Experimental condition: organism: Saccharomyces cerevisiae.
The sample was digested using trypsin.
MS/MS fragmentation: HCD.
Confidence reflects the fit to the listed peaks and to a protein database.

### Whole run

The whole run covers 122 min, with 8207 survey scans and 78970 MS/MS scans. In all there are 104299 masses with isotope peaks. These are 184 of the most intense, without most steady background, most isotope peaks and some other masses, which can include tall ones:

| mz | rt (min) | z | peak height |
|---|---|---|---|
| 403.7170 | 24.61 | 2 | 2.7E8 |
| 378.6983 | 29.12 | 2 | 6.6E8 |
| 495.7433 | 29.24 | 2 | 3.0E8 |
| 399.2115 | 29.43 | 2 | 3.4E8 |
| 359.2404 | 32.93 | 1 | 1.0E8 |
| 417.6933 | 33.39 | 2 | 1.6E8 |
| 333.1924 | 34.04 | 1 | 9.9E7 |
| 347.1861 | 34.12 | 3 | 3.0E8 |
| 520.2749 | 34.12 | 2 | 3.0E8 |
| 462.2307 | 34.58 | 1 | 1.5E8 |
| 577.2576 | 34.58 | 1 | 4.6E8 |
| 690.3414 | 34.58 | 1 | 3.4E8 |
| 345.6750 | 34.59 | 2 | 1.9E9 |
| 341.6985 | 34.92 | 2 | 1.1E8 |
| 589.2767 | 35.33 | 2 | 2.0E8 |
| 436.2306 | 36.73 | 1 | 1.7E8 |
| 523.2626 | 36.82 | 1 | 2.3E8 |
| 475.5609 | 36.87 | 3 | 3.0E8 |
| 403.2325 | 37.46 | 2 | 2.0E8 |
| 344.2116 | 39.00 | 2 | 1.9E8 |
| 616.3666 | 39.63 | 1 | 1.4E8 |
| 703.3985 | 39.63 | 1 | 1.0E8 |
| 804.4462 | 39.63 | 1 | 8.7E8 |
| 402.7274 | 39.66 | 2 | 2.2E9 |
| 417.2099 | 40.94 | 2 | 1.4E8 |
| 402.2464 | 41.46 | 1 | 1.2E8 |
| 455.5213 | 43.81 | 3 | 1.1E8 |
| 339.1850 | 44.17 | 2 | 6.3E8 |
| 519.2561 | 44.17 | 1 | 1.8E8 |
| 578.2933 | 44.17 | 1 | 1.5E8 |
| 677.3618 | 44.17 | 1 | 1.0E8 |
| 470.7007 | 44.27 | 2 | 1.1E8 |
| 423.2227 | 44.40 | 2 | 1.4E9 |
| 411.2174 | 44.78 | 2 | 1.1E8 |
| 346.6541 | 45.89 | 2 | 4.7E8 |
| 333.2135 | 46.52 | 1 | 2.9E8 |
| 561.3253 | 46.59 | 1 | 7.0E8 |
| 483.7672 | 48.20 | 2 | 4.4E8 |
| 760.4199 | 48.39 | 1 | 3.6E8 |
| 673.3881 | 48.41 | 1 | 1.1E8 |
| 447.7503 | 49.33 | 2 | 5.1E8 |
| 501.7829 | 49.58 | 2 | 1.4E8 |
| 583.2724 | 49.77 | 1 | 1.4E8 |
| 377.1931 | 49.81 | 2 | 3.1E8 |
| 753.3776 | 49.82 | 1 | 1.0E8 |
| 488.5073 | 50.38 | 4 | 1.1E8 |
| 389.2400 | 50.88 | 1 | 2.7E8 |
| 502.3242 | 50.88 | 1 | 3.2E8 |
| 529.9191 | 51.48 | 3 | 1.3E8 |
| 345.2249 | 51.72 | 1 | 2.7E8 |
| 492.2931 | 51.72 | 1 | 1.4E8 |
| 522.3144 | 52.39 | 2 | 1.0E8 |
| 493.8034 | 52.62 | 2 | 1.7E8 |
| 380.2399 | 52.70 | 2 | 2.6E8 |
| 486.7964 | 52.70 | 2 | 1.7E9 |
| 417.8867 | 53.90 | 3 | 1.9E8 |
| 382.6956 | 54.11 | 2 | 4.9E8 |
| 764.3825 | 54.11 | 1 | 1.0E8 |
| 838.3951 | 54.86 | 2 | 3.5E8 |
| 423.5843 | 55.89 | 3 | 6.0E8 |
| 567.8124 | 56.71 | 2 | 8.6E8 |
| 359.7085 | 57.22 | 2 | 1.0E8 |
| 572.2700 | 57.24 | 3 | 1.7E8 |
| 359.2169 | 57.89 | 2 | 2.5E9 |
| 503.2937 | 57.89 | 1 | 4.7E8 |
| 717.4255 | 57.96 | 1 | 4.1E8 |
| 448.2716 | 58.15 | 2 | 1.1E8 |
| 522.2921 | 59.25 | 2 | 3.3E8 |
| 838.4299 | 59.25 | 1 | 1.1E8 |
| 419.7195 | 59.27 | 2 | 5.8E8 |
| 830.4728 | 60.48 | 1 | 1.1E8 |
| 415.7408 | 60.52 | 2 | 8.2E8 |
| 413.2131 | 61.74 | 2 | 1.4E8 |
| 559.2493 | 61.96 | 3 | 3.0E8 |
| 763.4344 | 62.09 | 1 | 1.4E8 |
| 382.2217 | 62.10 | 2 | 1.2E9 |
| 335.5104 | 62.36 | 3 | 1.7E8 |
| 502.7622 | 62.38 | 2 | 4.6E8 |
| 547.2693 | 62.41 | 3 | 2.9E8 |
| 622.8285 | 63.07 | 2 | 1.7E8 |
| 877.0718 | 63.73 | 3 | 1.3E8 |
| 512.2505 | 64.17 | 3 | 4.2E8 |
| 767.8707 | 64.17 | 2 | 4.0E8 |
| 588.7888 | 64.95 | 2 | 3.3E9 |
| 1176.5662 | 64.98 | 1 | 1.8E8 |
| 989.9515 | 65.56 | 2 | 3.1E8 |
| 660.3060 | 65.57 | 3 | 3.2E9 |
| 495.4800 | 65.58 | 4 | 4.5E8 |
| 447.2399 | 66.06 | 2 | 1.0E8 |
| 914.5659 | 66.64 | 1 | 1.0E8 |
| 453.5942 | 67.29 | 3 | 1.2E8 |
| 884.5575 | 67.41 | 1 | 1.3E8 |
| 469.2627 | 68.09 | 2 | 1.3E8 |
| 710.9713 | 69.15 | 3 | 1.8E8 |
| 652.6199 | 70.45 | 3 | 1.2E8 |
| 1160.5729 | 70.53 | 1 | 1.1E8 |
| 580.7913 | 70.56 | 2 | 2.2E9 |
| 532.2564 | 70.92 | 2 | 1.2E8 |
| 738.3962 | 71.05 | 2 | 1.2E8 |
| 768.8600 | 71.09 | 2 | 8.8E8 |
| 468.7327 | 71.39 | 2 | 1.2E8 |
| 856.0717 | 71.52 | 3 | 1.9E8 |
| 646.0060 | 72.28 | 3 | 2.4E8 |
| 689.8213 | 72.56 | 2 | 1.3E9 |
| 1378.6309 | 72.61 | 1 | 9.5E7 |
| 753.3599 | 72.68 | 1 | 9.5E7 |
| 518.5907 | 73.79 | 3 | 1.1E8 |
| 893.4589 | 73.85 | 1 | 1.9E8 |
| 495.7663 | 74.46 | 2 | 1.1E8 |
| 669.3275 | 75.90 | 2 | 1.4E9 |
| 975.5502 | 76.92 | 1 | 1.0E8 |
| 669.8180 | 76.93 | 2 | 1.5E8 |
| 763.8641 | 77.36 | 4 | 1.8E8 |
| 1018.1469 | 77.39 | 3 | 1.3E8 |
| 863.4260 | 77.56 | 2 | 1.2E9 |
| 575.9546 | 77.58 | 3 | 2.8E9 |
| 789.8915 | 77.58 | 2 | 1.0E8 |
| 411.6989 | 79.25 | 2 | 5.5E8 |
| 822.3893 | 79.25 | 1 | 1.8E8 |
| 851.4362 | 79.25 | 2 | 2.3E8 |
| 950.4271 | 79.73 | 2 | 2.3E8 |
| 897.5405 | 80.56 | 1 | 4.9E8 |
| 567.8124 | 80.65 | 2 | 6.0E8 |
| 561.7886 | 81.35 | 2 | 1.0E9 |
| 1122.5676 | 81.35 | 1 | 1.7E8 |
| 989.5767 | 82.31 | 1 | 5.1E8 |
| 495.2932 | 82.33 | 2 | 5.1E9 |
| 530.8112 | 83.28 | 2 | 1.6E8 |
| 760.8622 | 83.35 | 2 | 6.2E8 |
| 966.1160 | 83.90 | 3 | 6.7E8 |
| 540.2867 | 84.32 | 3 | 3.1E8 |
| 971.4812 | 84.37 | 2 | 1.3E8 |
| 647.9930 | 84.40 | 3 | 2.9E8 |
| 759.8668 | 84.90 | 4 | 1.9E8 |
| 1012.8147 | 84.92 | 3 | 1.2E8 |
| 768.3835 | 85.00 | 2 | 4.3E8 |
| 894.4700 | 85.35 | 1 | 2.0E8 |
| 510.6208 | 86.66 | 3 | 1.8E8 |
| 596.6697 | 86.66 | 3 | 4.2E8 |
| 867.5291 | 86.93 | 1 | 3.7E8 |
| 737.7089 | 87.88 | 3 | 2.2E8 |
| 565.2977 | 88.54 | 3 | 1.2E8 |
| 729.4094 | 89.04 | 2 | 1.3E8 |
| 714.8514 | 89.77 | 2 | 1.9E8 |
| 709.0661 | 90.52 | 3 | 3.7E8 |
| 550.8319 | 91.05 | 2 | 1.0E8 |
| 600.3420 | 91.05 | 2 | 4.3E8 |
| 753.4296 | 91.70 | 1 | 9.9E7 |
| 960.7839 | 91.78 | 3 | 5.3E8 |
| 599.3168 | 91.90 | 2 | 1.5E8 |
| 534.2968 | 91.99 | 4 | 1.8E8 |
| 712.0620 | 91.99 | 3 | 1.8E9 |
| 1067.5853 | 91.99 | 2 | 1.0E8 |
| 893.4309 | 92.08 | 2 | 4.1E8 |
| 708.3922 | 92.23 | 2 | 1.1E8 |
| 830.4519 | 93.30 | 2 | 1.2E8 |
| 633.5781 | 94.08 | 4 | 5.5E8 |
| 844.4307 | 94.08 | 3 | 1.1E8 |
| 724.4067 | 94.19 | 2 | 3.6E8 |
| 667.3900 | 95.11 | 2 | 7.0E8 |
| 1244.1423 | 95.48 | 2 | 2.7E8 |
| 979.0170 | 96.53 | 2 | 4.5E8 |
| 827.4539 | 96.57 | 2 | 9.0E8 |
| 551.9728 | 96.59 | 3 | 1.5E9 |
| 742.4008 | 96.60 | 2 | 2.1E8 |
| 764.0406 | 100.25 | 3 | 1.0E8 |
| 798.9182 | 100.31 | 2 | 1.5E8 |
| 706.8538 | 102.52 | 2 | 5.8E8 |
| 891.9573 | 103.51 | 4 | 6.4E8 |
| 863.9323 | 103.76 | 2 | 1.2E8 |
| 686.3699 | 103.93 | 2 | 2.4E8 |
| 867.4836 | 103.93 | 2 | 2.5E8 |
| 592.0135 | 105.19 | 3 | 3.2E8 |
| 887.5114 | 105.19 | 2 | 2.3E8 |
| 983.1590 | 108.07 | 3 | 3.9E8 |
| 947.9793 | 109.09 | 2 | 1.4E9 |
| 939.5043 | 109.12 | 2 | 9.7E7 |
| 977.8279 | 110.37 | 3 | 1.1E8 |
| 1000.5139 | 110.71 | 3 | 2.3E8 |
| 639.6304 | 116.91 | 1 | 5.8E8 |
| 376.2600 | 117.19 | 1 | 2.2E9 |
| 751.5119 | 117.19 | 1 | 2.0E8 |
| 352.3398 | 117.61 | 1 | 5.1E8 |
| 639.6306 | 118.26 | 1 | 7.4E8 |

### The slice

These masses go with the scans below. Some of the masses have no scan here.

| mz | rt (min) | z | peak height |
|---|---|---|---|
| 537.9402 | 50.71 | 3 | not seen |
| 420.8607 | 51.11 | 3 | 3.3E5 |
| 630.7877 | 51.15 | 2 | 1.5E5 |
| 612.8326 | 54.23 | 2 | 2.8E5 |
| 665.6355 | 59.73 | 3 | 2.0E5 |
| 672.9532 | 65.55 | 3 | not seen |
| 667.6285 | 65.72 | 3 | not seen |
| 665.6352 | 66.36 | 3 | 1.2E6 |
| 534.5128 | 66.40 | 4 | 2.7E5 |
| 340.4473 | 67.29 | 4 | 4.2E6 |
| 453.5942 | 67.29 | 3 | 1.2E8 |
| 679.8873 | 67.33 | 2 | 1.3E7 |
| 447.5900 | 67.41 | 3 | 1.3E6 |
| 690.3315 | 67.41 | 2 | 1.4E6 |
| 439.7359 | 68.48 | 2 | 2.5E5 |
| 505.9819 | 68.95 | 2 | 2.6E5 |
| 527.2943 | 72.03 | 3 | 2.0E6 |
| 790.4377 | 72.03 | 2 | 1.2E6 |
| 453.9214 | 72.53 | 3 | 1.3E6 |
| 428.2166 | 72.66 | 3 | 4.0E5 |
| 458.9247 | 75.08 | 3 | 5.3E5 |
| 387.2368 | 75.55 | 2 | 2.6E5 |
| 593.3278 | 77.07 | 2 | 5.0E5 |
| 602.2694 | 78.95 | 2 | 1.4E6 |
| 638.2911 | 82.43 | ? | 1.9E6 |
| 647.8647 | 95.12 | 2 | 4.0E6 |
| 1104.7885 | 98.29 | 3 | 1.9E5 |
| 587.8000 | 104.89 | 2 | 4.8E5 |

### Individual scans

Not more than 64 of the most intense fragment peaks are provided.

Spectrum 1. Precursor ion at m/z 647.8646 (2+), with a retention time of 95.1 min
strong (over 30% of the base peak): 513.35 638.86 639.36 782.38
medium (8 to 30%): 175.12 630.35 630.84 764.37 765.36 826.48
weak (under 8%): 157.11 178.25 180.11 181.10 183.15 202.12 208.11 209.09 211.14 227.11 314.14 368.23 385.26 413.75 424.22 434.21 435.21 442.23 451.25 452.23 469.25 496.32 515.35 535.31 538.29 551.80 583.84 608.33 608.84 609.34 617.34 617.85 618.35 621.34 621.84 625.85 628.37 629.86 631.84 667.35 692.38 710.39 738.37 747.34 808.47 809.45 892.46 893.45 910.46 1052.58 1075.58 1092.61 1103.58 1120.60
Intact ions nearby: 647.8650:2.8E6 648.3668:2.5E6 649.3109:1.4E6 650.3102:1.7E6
ID: QPSRPTDKPLR, 99%
Peak labels: 157.11: y1-H2O, 175.12: y1, 183.15: internal PL-CO, 208.11: b2-H2O, 209.09: b2-NH3, 211.14: internal PL, 368.23: y3-NH3, 385.26: y3, 413.75: y7++, 442.23: internal PTDK, 451.25: b4-H2O, 452.23: b4-NH3, 469.25: b4, 496.32: y4-NH3, 513.35: y4, 535.31: y9++, 551.80: b10-H2O++, 583.84: y10++, 628.37: y5, 638.86: prec-H2O++, 639.36: prec-NH3++, 667.35: b6, 764.37: b7-H2O, 765.36: b7-NH3, 782.38: b7, 808.47: y7-H2O, 809.45: y7-NH3, 826.48: y7, 892.46: b8-H2O, 893.45: b8-NH3, 910.46: b8, 1052.58: y9-NH3, 1103.58: b10-NH3, 1120.60: b10

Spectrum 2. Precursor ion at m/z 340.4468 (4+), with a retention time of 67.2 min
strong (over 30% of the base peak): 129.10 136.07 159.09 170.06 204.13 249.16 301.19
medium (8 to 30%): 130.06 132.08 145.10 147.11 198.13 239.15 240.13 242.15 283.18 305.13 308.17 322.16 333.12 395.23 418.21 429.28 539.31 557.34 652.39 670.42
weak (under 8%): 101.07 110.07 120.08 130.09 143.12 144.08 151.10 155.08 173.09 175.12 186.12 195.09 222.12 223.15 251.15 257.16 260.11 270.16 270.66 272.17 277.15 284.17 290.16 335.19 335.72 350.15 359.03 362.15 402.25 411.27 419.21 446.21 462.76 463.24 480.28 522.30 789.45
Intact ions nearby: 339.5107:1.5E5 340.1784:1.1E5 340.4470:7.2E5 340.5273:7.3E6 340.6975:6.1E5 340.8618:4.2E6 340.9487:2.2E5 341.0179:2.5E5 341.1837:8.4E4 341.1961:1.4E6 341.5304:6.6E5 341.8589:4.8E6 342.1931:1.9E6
ID: TAGGIGLHIHNIR, 90%
Peak labels: 110.07: imm(H), 145.10: a2, 155.08: b2-H2O, 173.09: b2, 175.12: y1, 395.23: y6++, 402.25: y3, 480.28: y8++, 652.39: y5, 789.45: y6

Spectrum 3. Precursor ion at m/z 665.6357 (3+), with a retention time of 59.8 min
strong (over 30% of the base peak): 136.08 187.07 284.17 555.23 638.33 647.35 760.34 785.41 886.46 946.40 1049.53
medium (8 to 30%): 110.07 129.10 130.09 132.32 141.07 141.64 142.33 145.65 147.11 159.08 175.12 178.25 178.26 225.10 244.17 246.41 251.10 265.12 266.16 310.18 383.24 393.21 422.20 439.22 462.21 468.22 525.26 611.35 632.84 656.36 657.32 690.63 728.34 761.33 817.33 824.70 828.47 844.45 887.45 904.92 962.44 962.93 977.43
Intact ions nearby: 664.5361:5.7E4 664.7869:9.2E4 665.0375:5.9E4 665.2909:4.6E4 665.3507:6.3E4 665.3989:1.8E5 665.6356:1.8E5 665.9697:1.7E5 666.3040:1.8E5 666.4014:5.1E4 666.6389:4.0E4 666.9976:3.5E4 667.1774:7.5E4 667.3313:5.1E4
ID: ADYESH[+15.9949]NLYTC[+71.0371]EVVHK, 35%
Peak labels: 110.07: imm(H), 129.10: y1-H2O, 130.09: y1-NH3, 136.08: imm(Y), 147.11: y1, 159.08: a2, 187.07: b2, 265.12: internal YT, 266.16: y2-H2O, 284.17: y2, 383.24: y3, 393.21: y6++, 468.22: internal SH[+15.9949]NL, 525.26: y8++, 555.23: b9++, 611.35: y5, 785.41: y6, 886.46: y7, 904.92: y14++, 946.40: b8, 962.44: y15++, 1049.53: y8

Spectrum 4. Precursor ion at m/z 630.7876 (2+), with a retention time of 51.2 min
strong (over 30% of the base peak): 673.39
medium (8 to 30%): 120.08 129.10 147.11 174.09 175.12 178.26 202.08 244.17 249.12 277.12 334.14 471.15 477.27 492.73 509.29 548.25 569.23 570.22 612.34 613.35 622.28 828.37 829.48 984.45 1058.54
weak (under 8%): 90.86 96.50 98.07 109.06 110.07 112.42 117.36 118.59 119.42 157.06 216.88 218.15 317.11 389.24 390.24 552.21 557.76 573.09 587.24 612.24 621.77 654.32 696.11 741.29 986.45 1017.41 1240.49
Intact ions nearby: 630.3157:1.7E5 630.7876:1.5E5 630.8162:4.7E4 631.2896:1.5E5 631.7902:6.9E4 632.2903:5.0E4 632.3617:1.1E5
ID: FEGVC[+71.0371]HDGTPK, 85%
Peak labels: 110.07: imm(H), 120.08: imm(F), 129.10: y1-H2O, 147.11: y1, 244.17: y2, 249.12: a2, 277.12: b2, 334.14: b3, 492.73: y9++, 548.25: y10-H2O++, 622.28: prec-NH3++, 654.32: y6, 828.37: y7, 984.45: y9, 1017.41: b9

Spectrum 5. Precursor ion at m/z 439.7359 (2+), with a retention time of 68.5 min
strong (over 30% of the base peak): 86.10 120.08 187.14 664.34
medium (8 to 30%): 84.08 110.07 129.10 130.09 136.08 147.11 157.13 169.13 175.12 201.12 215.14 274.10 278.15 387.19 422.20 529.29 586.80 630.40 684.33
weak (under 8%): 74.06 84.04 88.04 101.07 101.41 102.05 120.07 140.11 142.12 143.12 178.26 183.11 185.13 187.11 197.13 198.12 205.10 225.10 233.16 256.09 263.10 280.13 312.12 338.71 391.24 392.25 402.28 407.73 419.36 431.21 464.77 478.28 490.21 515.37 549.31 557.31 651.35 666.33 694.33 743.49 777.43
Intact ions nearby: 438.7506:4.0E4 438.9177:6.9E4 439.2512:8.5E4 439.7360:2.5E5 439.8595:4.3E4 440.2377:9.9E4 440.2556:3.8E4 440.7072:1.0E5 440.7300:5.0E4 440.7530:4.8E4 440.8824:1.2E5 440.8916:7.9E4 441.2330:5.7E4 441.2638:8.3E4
ID: TIDSALMK, 95%
Peak labels: 74.06: a1, 84.08: imm(K-NH3), 86.10: imm(L/I), 88.04: imm(D), 129.10: y1-H2O, 130.09: y1-NH3, 147.11: y1, 157.13: internal AL-CO, 185.13: internal AL, 187.14: a2, 197.13: b2-H2O, 215.14: b2, 256.09: internal DSA-H2O, 274.10: internal DSA, 278.15: y2, 387.19: internal IDSA, 391.24: y3, 549.31: y5, 664.34: y6, 777.43: y7

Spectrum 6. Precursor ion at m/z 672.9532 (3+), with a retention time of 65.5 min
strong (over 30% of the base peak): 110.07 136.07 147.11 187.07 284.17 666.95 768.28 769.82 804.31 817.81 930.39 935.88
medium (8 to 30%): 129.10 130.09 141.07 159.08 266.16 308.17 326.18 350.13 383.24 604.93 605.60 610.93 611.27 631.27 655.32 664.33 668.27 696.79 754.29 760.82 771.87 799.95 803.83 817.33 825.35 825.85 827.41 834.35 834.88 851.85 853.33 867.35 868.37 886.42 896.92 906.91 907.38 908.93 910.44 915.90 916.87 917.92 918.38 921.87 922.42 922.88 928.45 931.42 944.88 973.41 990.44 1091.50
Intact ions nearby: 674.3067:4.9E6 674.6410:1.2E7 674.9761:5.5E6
ID: ADYESHNLYTC(+71.04)EVVHK, carrying a calcium ion in place of two protons (+37.947 Da) at an undetermined site, 40%
Peak labels: 110.07: imm(H), 129.10: y1-H2O, 130.09: y1-NH3, 136.07: imm(Y), 147.11: y1, 159.08: a2, 187.07: b2, 266.16: y2-H2O, 284.17: y2, 350.13: b3, 383.24: y3, 610.93: y14+++, 666.95: prec-H2O+++, 760.82: y12-H2O++, 768.28: b12++, 817.81: b13++, 825.35: y13-H2O++, 825.85: y13-NH3++, 834.35: y13++, 867.35: b14++, 907.38: y7-NH3, 915.90: y14++, 930.39: b8, 935.88: b15++, 973.41: y15++

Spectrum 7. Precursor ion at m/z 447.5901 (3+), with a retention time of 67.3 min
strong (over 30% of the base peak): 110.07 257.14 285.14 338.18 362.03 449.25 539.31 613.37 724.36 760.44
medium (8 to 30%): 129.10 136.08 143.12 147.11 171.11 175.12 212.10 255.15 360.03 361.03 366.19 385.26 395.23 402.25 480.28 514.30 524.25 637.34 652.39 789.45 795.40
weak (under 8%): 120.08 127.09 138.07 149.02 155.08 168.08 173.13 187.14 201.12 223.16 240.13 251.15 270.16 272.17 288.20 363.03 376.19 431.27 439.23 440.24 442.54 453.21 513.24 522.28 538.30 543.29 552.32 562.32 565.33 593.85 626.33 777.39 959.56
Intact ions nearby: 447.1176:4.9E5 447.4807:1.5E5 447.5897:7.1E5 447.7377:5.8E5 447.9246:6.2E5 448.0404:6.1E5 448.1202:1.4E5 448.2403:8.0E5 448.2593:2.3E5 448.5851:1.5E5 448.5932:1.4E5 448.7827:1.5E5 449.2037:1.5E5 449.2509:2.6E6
Compared with scan 2, the neutral mass is about 18.01 Da lighter. The peaks in common include that scan's y1, y3, y5, y6, y6++ and y8++. Moved by the same mass: that scan's b2 to 155.08.
ID: T(-18.01)AGGIGLHIHNIR, 90%
Peak labels: 110.07: imm(H), 127.09: a2, 155.08: b2, 175.12: y1, 212.10: b3, 270.16: y4++, 288.20: y2, 395.23: y6++, 402.25: y3, 439.23: b6, 480.28: y8++, 522.28: y4-NH3, 539.31: y4, 552.32: b7, 565.33: y10++, 593.85: y11++, 652.39: y5, 789.45: y6, 959.56: y8

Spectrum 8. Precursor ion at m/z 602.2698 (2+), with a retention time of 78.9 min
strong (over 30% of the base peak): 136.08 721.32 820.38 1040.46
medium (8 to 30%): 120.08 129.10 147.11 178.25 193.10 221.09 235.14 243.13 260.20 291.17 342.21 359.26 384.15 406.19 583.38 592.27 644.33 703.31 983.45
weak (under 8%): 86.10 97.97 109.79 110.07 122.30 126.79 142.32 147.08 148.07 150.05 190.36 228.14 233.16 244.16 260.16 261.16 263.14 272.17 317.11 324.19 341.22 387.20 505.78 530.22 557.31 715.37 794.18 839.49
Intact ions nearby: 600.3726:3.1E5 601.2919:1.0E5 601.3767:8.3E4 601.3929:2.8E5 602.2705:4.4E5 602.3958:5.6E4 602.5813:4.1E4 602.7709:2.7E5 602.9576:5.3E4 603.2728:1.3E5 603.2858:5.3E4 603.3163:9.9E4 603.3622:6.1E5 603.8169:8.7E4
ID: YGYVEWDGSK, 99%
Peak labels: 129.10: y1-H2O, 136.08: imm(Y), 147.11: y1, 193.10: a2, 221.09: b2, 235.14: internal YV-CO, 263.14: internal YV, 291.17: y3, 384.15: b3, 406.19: y4, 530.22: internal VEWD, 592.27: y5, 703.31: y6-H2O, 721.32: y6, 820.38: y7, 983.45: y8, 1040.46: y9

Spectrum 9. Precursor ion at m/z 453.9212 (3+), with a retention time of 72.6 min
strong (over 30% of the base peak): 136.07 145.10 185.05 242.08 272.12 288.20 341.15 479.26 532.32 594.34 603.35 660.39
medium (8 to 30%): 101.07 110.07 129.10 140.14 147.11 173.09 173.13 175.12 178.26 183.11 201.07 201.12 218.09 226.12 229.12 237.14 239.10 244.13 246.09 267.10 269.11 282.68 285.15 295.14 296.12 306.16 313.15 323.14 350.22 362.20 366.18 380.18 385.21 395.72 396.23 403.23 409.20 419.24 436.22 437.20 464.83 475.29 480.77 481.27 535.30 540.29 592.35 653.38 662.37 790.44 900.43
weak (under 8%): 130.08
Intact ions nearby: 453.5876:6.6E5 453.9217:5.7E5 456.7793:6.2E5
Against scan 2, this peptide measures about 0.98 Da heavier. Recurring here: scan 2's b2 and y1. Shifted by that mass, divided by the ion's charge: scan 2's y3 to 403.23, y5 to 653.38, y6 to 790.44, y6++ to 395.72, y8++ to 480.77.
ID: TAGGIGLHIHN(+0.98)IR, 99%
Peak labels: 110.07: imm(H), 145.10: a2, 173.09: b2, 175.12: y1, 288.20: y2, 366.18: internal IHN(+0.98), 395.72: y6++, 403.23: y3, 479.26: b10++, 480.77: y8++, 481.27: y8++ 13C, 540.29: y4, 594.34: y11++, 653.38: y5, 790.44: y6

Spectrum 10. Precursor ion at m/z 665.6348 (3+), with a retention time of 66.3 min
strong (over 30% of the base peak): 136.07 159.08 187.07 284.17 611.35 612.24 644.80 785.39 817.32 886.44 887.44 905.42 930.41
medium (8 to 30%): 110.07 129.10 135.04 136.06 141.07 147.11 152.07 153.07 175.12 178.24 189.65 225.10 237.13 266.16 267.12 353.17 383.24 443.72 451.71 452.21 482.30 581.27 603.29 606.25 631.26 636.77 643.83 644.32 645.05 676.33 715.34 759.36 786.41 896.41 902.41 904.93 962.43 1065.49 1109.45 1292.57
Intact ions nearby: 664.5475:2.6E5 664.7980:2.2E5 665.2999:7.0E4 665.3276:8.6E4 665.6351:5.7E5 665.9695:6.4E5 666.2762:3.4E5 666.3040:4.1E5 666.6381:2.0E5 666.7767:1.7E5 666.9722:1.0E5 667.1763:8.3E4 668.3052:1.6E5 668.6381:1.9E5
ID: unassigned

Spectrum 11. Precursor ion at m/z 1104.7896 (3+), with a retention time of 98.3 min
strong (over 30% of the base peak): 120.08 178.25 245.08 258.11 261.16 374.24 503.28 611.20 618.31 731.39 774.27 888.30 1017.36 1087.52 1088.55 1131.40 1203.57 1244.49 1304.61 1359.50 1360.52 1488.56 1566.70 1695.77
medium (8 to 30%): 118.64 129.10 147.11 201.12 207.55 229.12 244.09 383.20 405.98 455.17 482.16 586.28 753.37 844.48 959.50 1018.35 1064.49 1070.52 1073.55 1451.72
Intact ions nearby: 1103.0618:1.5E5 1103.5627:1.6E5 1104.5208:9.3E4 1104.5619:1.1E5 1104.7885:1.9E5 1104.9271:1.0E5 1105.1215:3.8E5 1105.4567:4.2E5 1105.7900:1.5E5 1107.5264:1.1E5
ID: HGDGDEYNENIDEEEDFTDEDLLDEINK, 99%
Peak labels: 120.08: imm(F), 129.10: y1-H2O, 147.11: y1, 201.12: internal ID-CO, 229.12: internal ID, 244.09: internal NE, 245.08: internal DE, 261.16: y2, 374.24: y3, 482.16: b5, 503.28: y4, 611.20: b6, 618.31: y5, 731.39: y6, 774.27: b7, 844.48: y7, 888.30: b8, 959.50: y8, 1017.36: b9, 1070.52: y9-H2O, 1088.55: y9, 1131.40: b10, 1203.57: y10, 1244.49: b11, 1304.61: y11, 1359.50: b12, 1488.56: b13, 1566.70: y13, 1695.77: y14

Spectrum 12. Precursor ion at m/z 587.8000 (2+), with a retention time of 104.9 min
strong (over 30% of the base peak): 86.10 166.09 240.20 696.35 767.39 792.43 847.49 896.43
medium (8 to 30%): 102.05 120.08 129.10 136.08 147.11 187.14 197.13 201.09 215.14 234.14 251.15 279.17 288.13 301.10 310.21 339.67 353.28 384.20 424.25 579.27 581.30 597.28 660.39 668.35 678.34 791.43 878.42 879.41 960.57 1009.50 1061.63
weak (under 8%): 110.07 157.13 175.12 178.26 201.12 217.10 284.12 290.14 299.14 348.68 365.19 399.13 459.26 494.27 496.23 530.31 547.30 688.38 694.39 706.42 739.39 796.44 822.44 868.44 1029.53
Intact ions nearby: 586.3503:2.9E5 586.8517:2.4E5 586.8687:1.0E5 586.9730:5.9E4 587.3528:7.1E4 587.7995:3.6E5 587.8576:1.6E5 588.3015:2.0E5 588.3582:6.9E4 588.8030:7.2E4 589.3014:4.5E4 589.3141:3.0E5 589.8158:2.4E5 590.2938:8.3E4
ID: HLNMTVAELF, 99%
Peak labels: 86.10: imm(L/I), 102.05: imm(E), 110.07: imm(H), 120.08: imm(F), 166.09: y1, 201.09: internal AE, 201.12: internal TV, 251.15: b2, 279.17: y2, 290.14: b5-H2O++, 299.14: b5++, 339.67: b6-H2O++, 348.68: b6++, 365.19: b3, 384.20: b7++, 496.23: b4, 579.27: b5-H2O, 597.28: b5, 678.34: b6-H2O, 696.35: b6, 739.39: a7, 767.39: b7, 868.44: a8, 878.42: b8-H2O, 879.41: b8-NH3, 896.43: b8

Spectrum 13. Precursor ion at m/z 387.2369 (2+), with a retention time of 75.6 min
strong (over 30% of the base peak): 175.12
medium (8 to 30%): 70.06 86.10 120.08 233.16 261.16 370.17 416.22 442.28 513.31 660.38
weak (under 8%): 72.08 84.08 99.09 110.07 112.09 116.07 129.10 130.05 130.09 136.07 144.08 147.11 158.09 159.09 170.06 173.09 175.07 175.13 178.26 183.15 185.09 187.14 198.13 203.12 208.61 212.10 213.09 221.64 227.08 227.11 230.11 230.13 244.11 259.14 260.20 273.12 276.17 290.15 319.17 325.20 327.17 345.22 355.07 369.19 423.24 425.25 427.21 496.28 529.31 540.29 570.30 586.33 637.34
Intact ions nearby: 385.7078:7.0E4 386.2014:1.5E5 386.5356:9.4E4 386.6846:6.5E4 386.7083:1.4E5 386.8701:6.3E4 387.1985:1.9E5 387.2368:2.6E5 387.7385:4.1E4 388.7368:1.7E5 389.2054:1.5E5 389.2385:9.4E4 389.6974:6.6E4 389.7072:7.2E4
ID: IFAPGLR, 98%
Peak labels: 70.06: imm(P), 86.10: imm(L/I), 112.09: imm(R-NH3), 120.08: imm(F), 158.09: y1-NH3, 175.12: y1, 221.64: y4++, 233.16: a2, 261.16: b2, 345.22: y3, 425.25: y4-NH3, 442.28: y4, 496.28: y5-NH3, 513.31: y5, 660.38: y6

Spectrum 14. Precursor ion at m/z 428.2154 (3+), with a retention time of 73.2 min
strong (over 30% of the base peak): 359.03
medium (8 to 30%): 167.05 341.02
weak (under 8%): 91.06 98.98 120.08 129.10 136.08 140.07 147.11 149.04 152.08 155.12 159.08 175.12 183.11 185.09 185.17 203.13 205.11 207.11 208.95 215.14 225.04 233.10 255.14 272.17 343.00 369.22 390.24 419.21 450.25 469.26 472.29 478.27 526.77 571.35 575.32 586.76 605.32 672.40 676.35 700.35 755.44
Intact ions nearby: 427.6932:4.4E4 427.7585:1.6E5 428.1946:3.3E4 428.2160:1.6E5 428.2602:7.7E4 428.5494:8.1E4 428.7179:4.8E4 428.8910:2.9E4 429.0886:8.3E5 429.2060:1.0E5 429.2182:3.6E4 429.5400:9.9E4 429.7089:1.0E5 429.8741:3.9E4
ID: ETDSFKPPSFK, 90%
Peak labels: 120.08: imm(F), 129.10: y1-H2O, 147.11: y1, 469.26: y8++, 478.27: y4, 526.77: y9++, 575.32: y5

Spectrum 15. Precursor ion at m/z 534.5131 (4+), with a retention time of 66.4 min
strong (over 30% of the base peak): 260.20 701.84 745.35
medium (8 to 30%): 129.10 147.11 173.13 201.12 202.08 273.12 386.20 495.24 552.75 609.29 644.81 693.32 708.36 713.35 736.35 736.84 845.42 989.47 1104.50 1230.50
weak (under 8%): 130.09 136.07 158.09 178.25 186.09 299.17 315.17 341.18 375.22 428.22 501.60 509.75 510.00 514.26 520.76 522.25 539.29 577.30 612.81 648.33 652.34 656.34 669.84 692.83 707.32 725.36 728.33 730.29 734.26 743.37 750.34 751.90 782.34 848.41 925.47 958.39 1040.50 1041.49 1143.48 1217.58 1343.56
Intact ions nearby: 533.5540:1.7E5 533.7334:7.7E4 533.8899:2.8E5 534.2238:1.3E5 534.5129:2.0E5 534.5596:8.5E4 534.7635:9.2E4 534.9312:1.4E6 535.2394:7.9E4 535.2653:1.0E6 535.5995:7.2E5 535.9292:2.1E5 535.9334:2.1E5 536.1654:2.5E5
ID: ENEM(+15.99)LAQDKLVAETEDRK, 90%
Peak labels: 129.10: y1-H2O, 130.09: y1-NH3, 147.11: y1, 501.60: y13+++, 539.29: y14+++, 648.33: y5, 652.34: y11++, 743.37: y13-NH3++, 751.90: y13++, 848.41: y7
Probable co-eluting peptide: ISNALDGSHSVM(+15.99)DLK, charge 3, m/z 534.93; its peaks: 201.12: b2, 260.20: y2, 315.17: b3, 375.22: y3, 386.20: b4, 708.36: y6, 845.42: y7, 989.47: y9, 1104.50: y10, 1217.58: y11

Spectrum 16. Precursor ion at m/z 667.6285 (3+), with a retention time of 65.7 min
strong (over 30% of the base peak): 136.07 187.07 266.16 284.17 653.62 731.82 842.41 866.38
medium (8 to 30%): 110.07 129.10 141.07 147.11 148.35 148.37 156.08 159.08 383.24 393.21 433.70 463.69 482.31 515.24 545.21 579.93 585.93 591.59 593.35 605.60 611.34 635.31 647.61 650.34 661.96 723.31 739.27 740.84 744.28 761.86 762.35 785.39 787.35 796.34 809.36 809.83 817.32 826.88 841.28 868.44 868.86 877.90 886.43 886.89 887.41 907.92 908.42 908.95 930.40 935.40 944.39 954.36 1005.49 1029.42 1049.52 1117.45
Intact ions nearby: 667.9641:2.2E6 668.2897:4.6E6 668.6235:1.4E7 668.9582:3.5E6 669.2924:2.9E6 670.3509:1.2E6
ID: none found

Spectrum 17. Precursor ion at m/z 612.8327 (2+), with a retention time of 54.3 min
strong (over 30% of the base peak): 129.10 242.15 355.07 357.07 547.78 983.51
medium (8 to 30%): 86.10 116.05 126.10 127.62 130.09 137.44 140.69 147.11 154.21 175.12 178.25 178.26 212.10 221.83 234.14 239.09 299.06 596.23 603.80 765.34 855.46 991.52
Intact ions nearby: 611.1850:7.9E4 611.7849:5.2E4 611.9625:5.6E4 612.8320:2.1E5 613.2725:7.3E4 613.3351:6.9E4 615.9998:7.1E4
ID: LQQEHELISK, 99%
Peak labels: 86.10: imm(L/I), 129.10: y1-H2O, 130.09: y1-NH3, 147.11: y1, 234.14: y2, 242.15: b2, 547.78: y9-NH3++, 765.34: b6, 855.46: y7, 983.51: y8, 991.52: b8

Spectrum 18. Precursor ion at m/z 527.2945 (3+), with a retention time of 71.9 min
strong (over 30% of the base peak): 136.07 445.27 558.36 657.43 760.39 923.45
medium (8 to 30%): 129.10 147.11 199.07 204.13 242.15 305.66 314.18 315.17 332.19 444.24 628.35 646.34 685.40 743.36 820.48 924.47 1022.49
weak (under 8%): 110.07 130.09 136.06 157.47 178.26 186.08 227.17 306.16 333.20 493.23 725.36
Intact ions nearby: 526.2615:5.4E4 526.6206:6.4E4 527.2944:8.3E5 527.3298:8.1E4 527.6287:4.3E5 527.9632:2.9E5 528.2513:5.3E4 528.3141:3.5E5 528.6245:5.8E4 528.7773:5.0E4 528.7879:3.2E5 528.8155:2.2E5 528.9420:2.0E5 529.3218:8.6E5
ID: KTVDTTNYVILQGK, 99%
Peak labels: 129.10: y1-H2O, 130.09: y1-NH3, 136.07: imm(Y), 147.11: y1, 186.08: internal QG, 204.13: y2, 242.15: internal LQ, 314.18: y3-H2O, 315.17: y3-NH3, 332.19: y3, 444.24: b4, 445.27: y4, 558.36: y5, 646.34: b6, 657.43: y6, 743.36: b7-NH3, 760.39: b7, 820.48: y7, 923.45: b8

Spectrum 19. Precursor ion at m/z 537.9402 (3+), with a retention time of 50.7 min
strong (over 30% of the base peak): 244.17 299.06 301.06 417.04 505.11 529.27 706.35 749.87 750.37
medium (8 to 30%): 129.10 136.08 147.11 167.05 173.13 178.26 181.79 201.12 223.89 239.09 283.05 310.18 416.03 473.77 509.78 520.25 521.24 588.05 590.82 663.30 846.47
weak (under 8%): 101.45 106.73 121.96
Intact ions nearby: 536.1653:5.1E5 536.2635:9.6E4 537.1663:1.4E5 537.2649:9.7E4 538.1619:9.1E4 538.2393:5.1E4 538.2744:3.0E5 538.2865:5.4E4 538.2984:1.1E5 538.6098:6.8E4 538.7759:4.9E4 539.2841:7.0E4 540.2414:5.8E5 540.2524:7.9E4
ID: LSGC[+71.0371]YAPRPSAGPHK, 90%
Peak labels: 129.10: y1-H2O, 136.08: imm(Y), 147.11: y1, 173.13: a2, 201.12: b2, 473.77: y9++, 590.82: y11++, 706.35: y13++, 749.87: y14++, 750.37: y14++ 13C

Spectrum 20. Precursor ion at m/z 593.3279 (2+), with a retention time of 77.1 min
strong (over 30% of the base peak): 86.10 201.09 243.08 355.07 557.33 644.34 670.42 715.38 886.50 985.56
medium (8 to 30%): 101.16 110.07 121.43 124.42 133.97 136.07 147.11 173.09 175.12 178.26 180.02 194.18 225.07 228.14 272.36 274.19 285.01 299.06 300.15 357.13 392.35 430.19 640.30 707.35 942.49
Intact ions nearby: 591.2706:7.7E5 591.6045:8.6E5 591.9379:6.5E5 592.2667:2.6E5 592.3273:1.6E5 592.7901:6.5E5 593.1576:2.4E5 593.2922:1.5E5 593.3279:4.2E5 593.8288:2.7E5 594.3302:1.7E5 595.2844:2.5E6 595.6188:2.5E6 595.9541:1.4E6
ID: AEVSELPSVVR, 99%
Peak labels: 86.10: imm(L/I), 173.09: a2, 175.12: y1, 201.09: b2, 300.15: b3, 557.33: y5, 670.42: y6, 886.50: y8, 985.56: y9

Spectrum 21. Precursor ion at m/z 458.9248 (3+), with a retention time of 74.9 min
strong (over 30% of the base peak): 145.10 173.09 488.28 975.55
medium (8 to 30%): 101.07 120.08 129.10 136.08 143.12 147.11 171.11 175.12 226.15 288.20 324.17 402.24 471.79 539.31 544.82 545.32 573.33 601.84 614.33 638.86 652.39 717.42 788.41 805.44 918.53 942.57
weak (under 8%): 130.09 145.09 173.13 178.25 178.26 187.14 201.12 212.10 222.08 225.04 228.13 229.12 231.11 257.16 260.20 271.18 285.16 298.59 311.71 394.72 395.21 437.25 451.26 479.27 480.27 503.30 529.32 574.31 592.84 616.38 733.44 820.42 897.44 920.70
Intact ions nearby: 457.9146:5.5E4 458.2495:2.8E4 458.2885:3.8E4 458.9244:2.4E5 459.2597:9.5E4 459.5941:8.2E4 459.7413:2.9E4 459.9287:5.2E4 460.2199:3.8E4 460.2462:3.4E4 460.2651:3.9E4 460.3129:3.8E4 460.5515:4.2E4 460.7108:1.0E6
Compared with scan 2, the neutral mass is about 15.99 Da heavier. The peaks in common include that scan's b2, y1, y3 and y5. Moved by the same mass, divided by the ion's charge: scan 2's y6 to 805.44, y8++ to 488.28.
ID: TAGGIGLH(+15.99)IHNIR, 90%
Peak labels: 143.12: internal GI-CO, 145.10: a2, 171.11: internal GI, 173.09: b2, 175.12: y1, 212.10: b3-H2O, 228.13: internal NI, 271.18: y2-NH3, 285.16: internal GGIG, 288.20: y2, 324.17: internal GLH(+15.99), 402.24: y3, 437.25: internal IGLH(+15.99), 488.28: y8++, 539.31: y4, 544.82: y9++, 545.32: y9++ 13C, 573.33: y10++, 601.84: y11++, 652.39: y5, 788.41: y6-NH3, 805.44: y6, 918.53: y7, 975.55: y8

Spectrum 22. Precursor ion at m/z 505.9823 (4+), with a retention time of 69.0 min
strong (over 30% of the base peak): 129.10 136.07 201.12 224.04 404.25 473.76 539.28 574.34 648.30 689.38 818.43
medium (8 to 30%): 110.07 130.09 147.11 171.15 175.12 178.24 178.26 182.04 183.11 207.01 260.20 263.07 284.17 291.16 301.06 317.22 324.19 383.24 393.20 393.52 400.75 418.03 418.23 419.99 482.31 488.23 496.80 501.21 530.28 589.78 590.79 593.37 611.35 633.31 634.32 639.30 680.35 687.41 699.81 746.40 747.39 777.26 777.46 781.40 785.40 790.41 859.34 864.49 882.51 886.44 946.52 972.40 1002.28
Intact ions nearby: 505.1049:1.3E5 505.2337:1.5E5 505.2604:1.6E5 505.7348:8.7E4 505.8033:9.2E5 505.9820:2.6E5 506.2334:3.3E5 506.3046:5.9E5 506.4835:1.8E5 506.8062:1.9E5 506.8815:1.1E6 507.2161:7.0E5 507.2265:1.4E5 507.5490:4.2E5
ID: [+42.0106]-ADYESHNLYTC[+71.0371]EVVHK, 35%
Peak labels: 110.07: imm(H), 129.10: y1-H2O, 130.09: y1-NH3, 136.07: imm(Y), 147.11: y1, 284.17: y2, 383.24: y3, 393.20: y6++, 482.31: y4, 611.35: y5, 785.40: y6, 859.34: b7, 886.44: y7, 972.40: b8

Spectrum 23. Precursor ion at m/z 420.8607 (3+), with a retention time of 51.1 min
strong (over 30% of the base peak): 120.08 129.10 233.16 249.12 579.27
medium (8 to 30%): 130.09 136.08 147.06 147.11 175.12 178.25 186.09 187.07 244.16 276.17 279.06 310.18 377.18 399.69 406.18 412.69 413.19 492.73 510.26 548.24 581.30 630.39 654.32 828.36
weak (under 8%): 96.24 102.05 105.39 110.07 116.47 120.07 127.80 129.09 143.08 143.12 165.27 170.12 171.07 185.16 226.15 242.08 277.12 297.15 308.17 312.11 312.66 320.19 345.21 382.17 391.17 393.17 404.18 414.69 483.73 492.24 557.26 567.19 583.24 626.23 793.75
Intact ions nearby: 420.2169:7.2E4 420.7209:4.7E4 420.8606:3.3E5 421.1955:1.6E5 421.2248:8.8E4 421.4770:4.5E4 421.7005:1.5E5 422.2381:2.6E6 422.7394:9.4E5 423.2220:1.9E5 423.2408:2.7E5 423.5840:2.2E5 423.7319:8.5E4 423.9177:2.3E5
The same neutral mass as scan 4, at another charge and at about the same time. Recurring here: scan 4's b2, y1, y2, y6, y7 and y9++.
ID: FEGVC[+71.0371]HDGTPK, 90%
Peak labels: 102.05: imm(E), 110.07: imm(H), 120.08: imm(F), 129.10: y1-H2O, 130.09: y1-NH3, 147.11: y1, 226.15: y2-H2O, 244.16: y2, 249.12: a2, 277.12: b2, 345.21: y3, 406.18: y7-NH3++, 414.69: y7++, 483.73: y9-H2O++, 492.73: y9++, 548.24: y10-H2O++, 557.26: y10++, 654.32: y6, 828.36: y7

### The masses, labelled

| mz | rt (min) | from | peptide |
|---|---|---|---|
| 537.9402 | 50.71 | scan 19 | LSGC[+71.0371]YAPRPSAGPHK |
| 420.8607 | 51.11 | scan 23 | FEGVC[+71.0371]HDGTPK |
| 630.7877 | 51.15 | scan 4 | FEGVC[+71.0371]HDGTPK |
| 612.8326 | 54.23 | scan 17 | LQQEHELISK |
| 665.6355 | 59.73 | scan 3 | ADYESH[+15.9949]NLYTC[+71.0371]EVVHK (only a guess) |
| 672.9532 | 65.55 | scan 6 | ADYESHNLYTC(+71.04)EVVHK plus a calcium ion in place of two protons (+37.947 Da), site not determined (only a guess) |
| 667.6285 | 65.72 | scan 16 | unassigned |
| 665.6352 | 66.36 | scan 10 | unassigned |
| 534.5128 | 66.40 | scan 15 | ENEM(+15.99)LAQDKLVAETEDRK |
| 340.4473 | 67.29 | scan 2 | TAGGIGLHIHNIR |
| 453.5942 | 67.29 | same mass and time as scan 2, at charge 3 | TAGGIGLHIHNIR |
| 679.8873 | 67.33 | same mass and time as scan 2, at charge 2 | TAGGIGLHIHNIR |
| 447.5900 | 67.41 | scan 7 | T(-18.01)AGGIGLHIHNIR |
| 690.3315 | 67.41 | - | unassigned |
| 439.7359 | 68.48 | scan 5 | TIDSALMK |
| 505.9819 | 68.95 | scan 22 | [+42.0106]-ADYESHNLYTC[+71.0371]EVVHK (only a guess) |
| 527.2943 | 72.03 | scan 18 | KTVDTTNYVILQGK |
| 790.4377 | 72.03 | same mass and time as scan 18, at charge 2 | KTVDTTNYVILQGK |
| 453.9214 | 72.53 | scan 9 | TAGGIGLHIHN(+0.98)IR |
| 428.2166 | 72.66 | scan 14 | ETDSFKPPSFK |
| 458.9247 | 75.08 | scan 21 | TAGGIGLH(+15.99)IHNIR |
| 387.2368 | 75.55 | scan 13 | IFAPGLR |
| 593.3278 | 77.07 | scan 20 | AEVSELPSVVR |
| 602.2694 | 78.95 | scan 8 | YGYVEWDGSK |
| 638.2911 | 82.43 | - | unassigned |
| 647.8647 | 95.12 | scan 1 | QPSRPTDKPLR |
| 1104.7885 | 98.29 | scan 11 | HGDGDEYNENIDEEEDFTDEDLLDEINK |
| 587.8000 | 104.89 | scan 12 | HLNMTVAELF |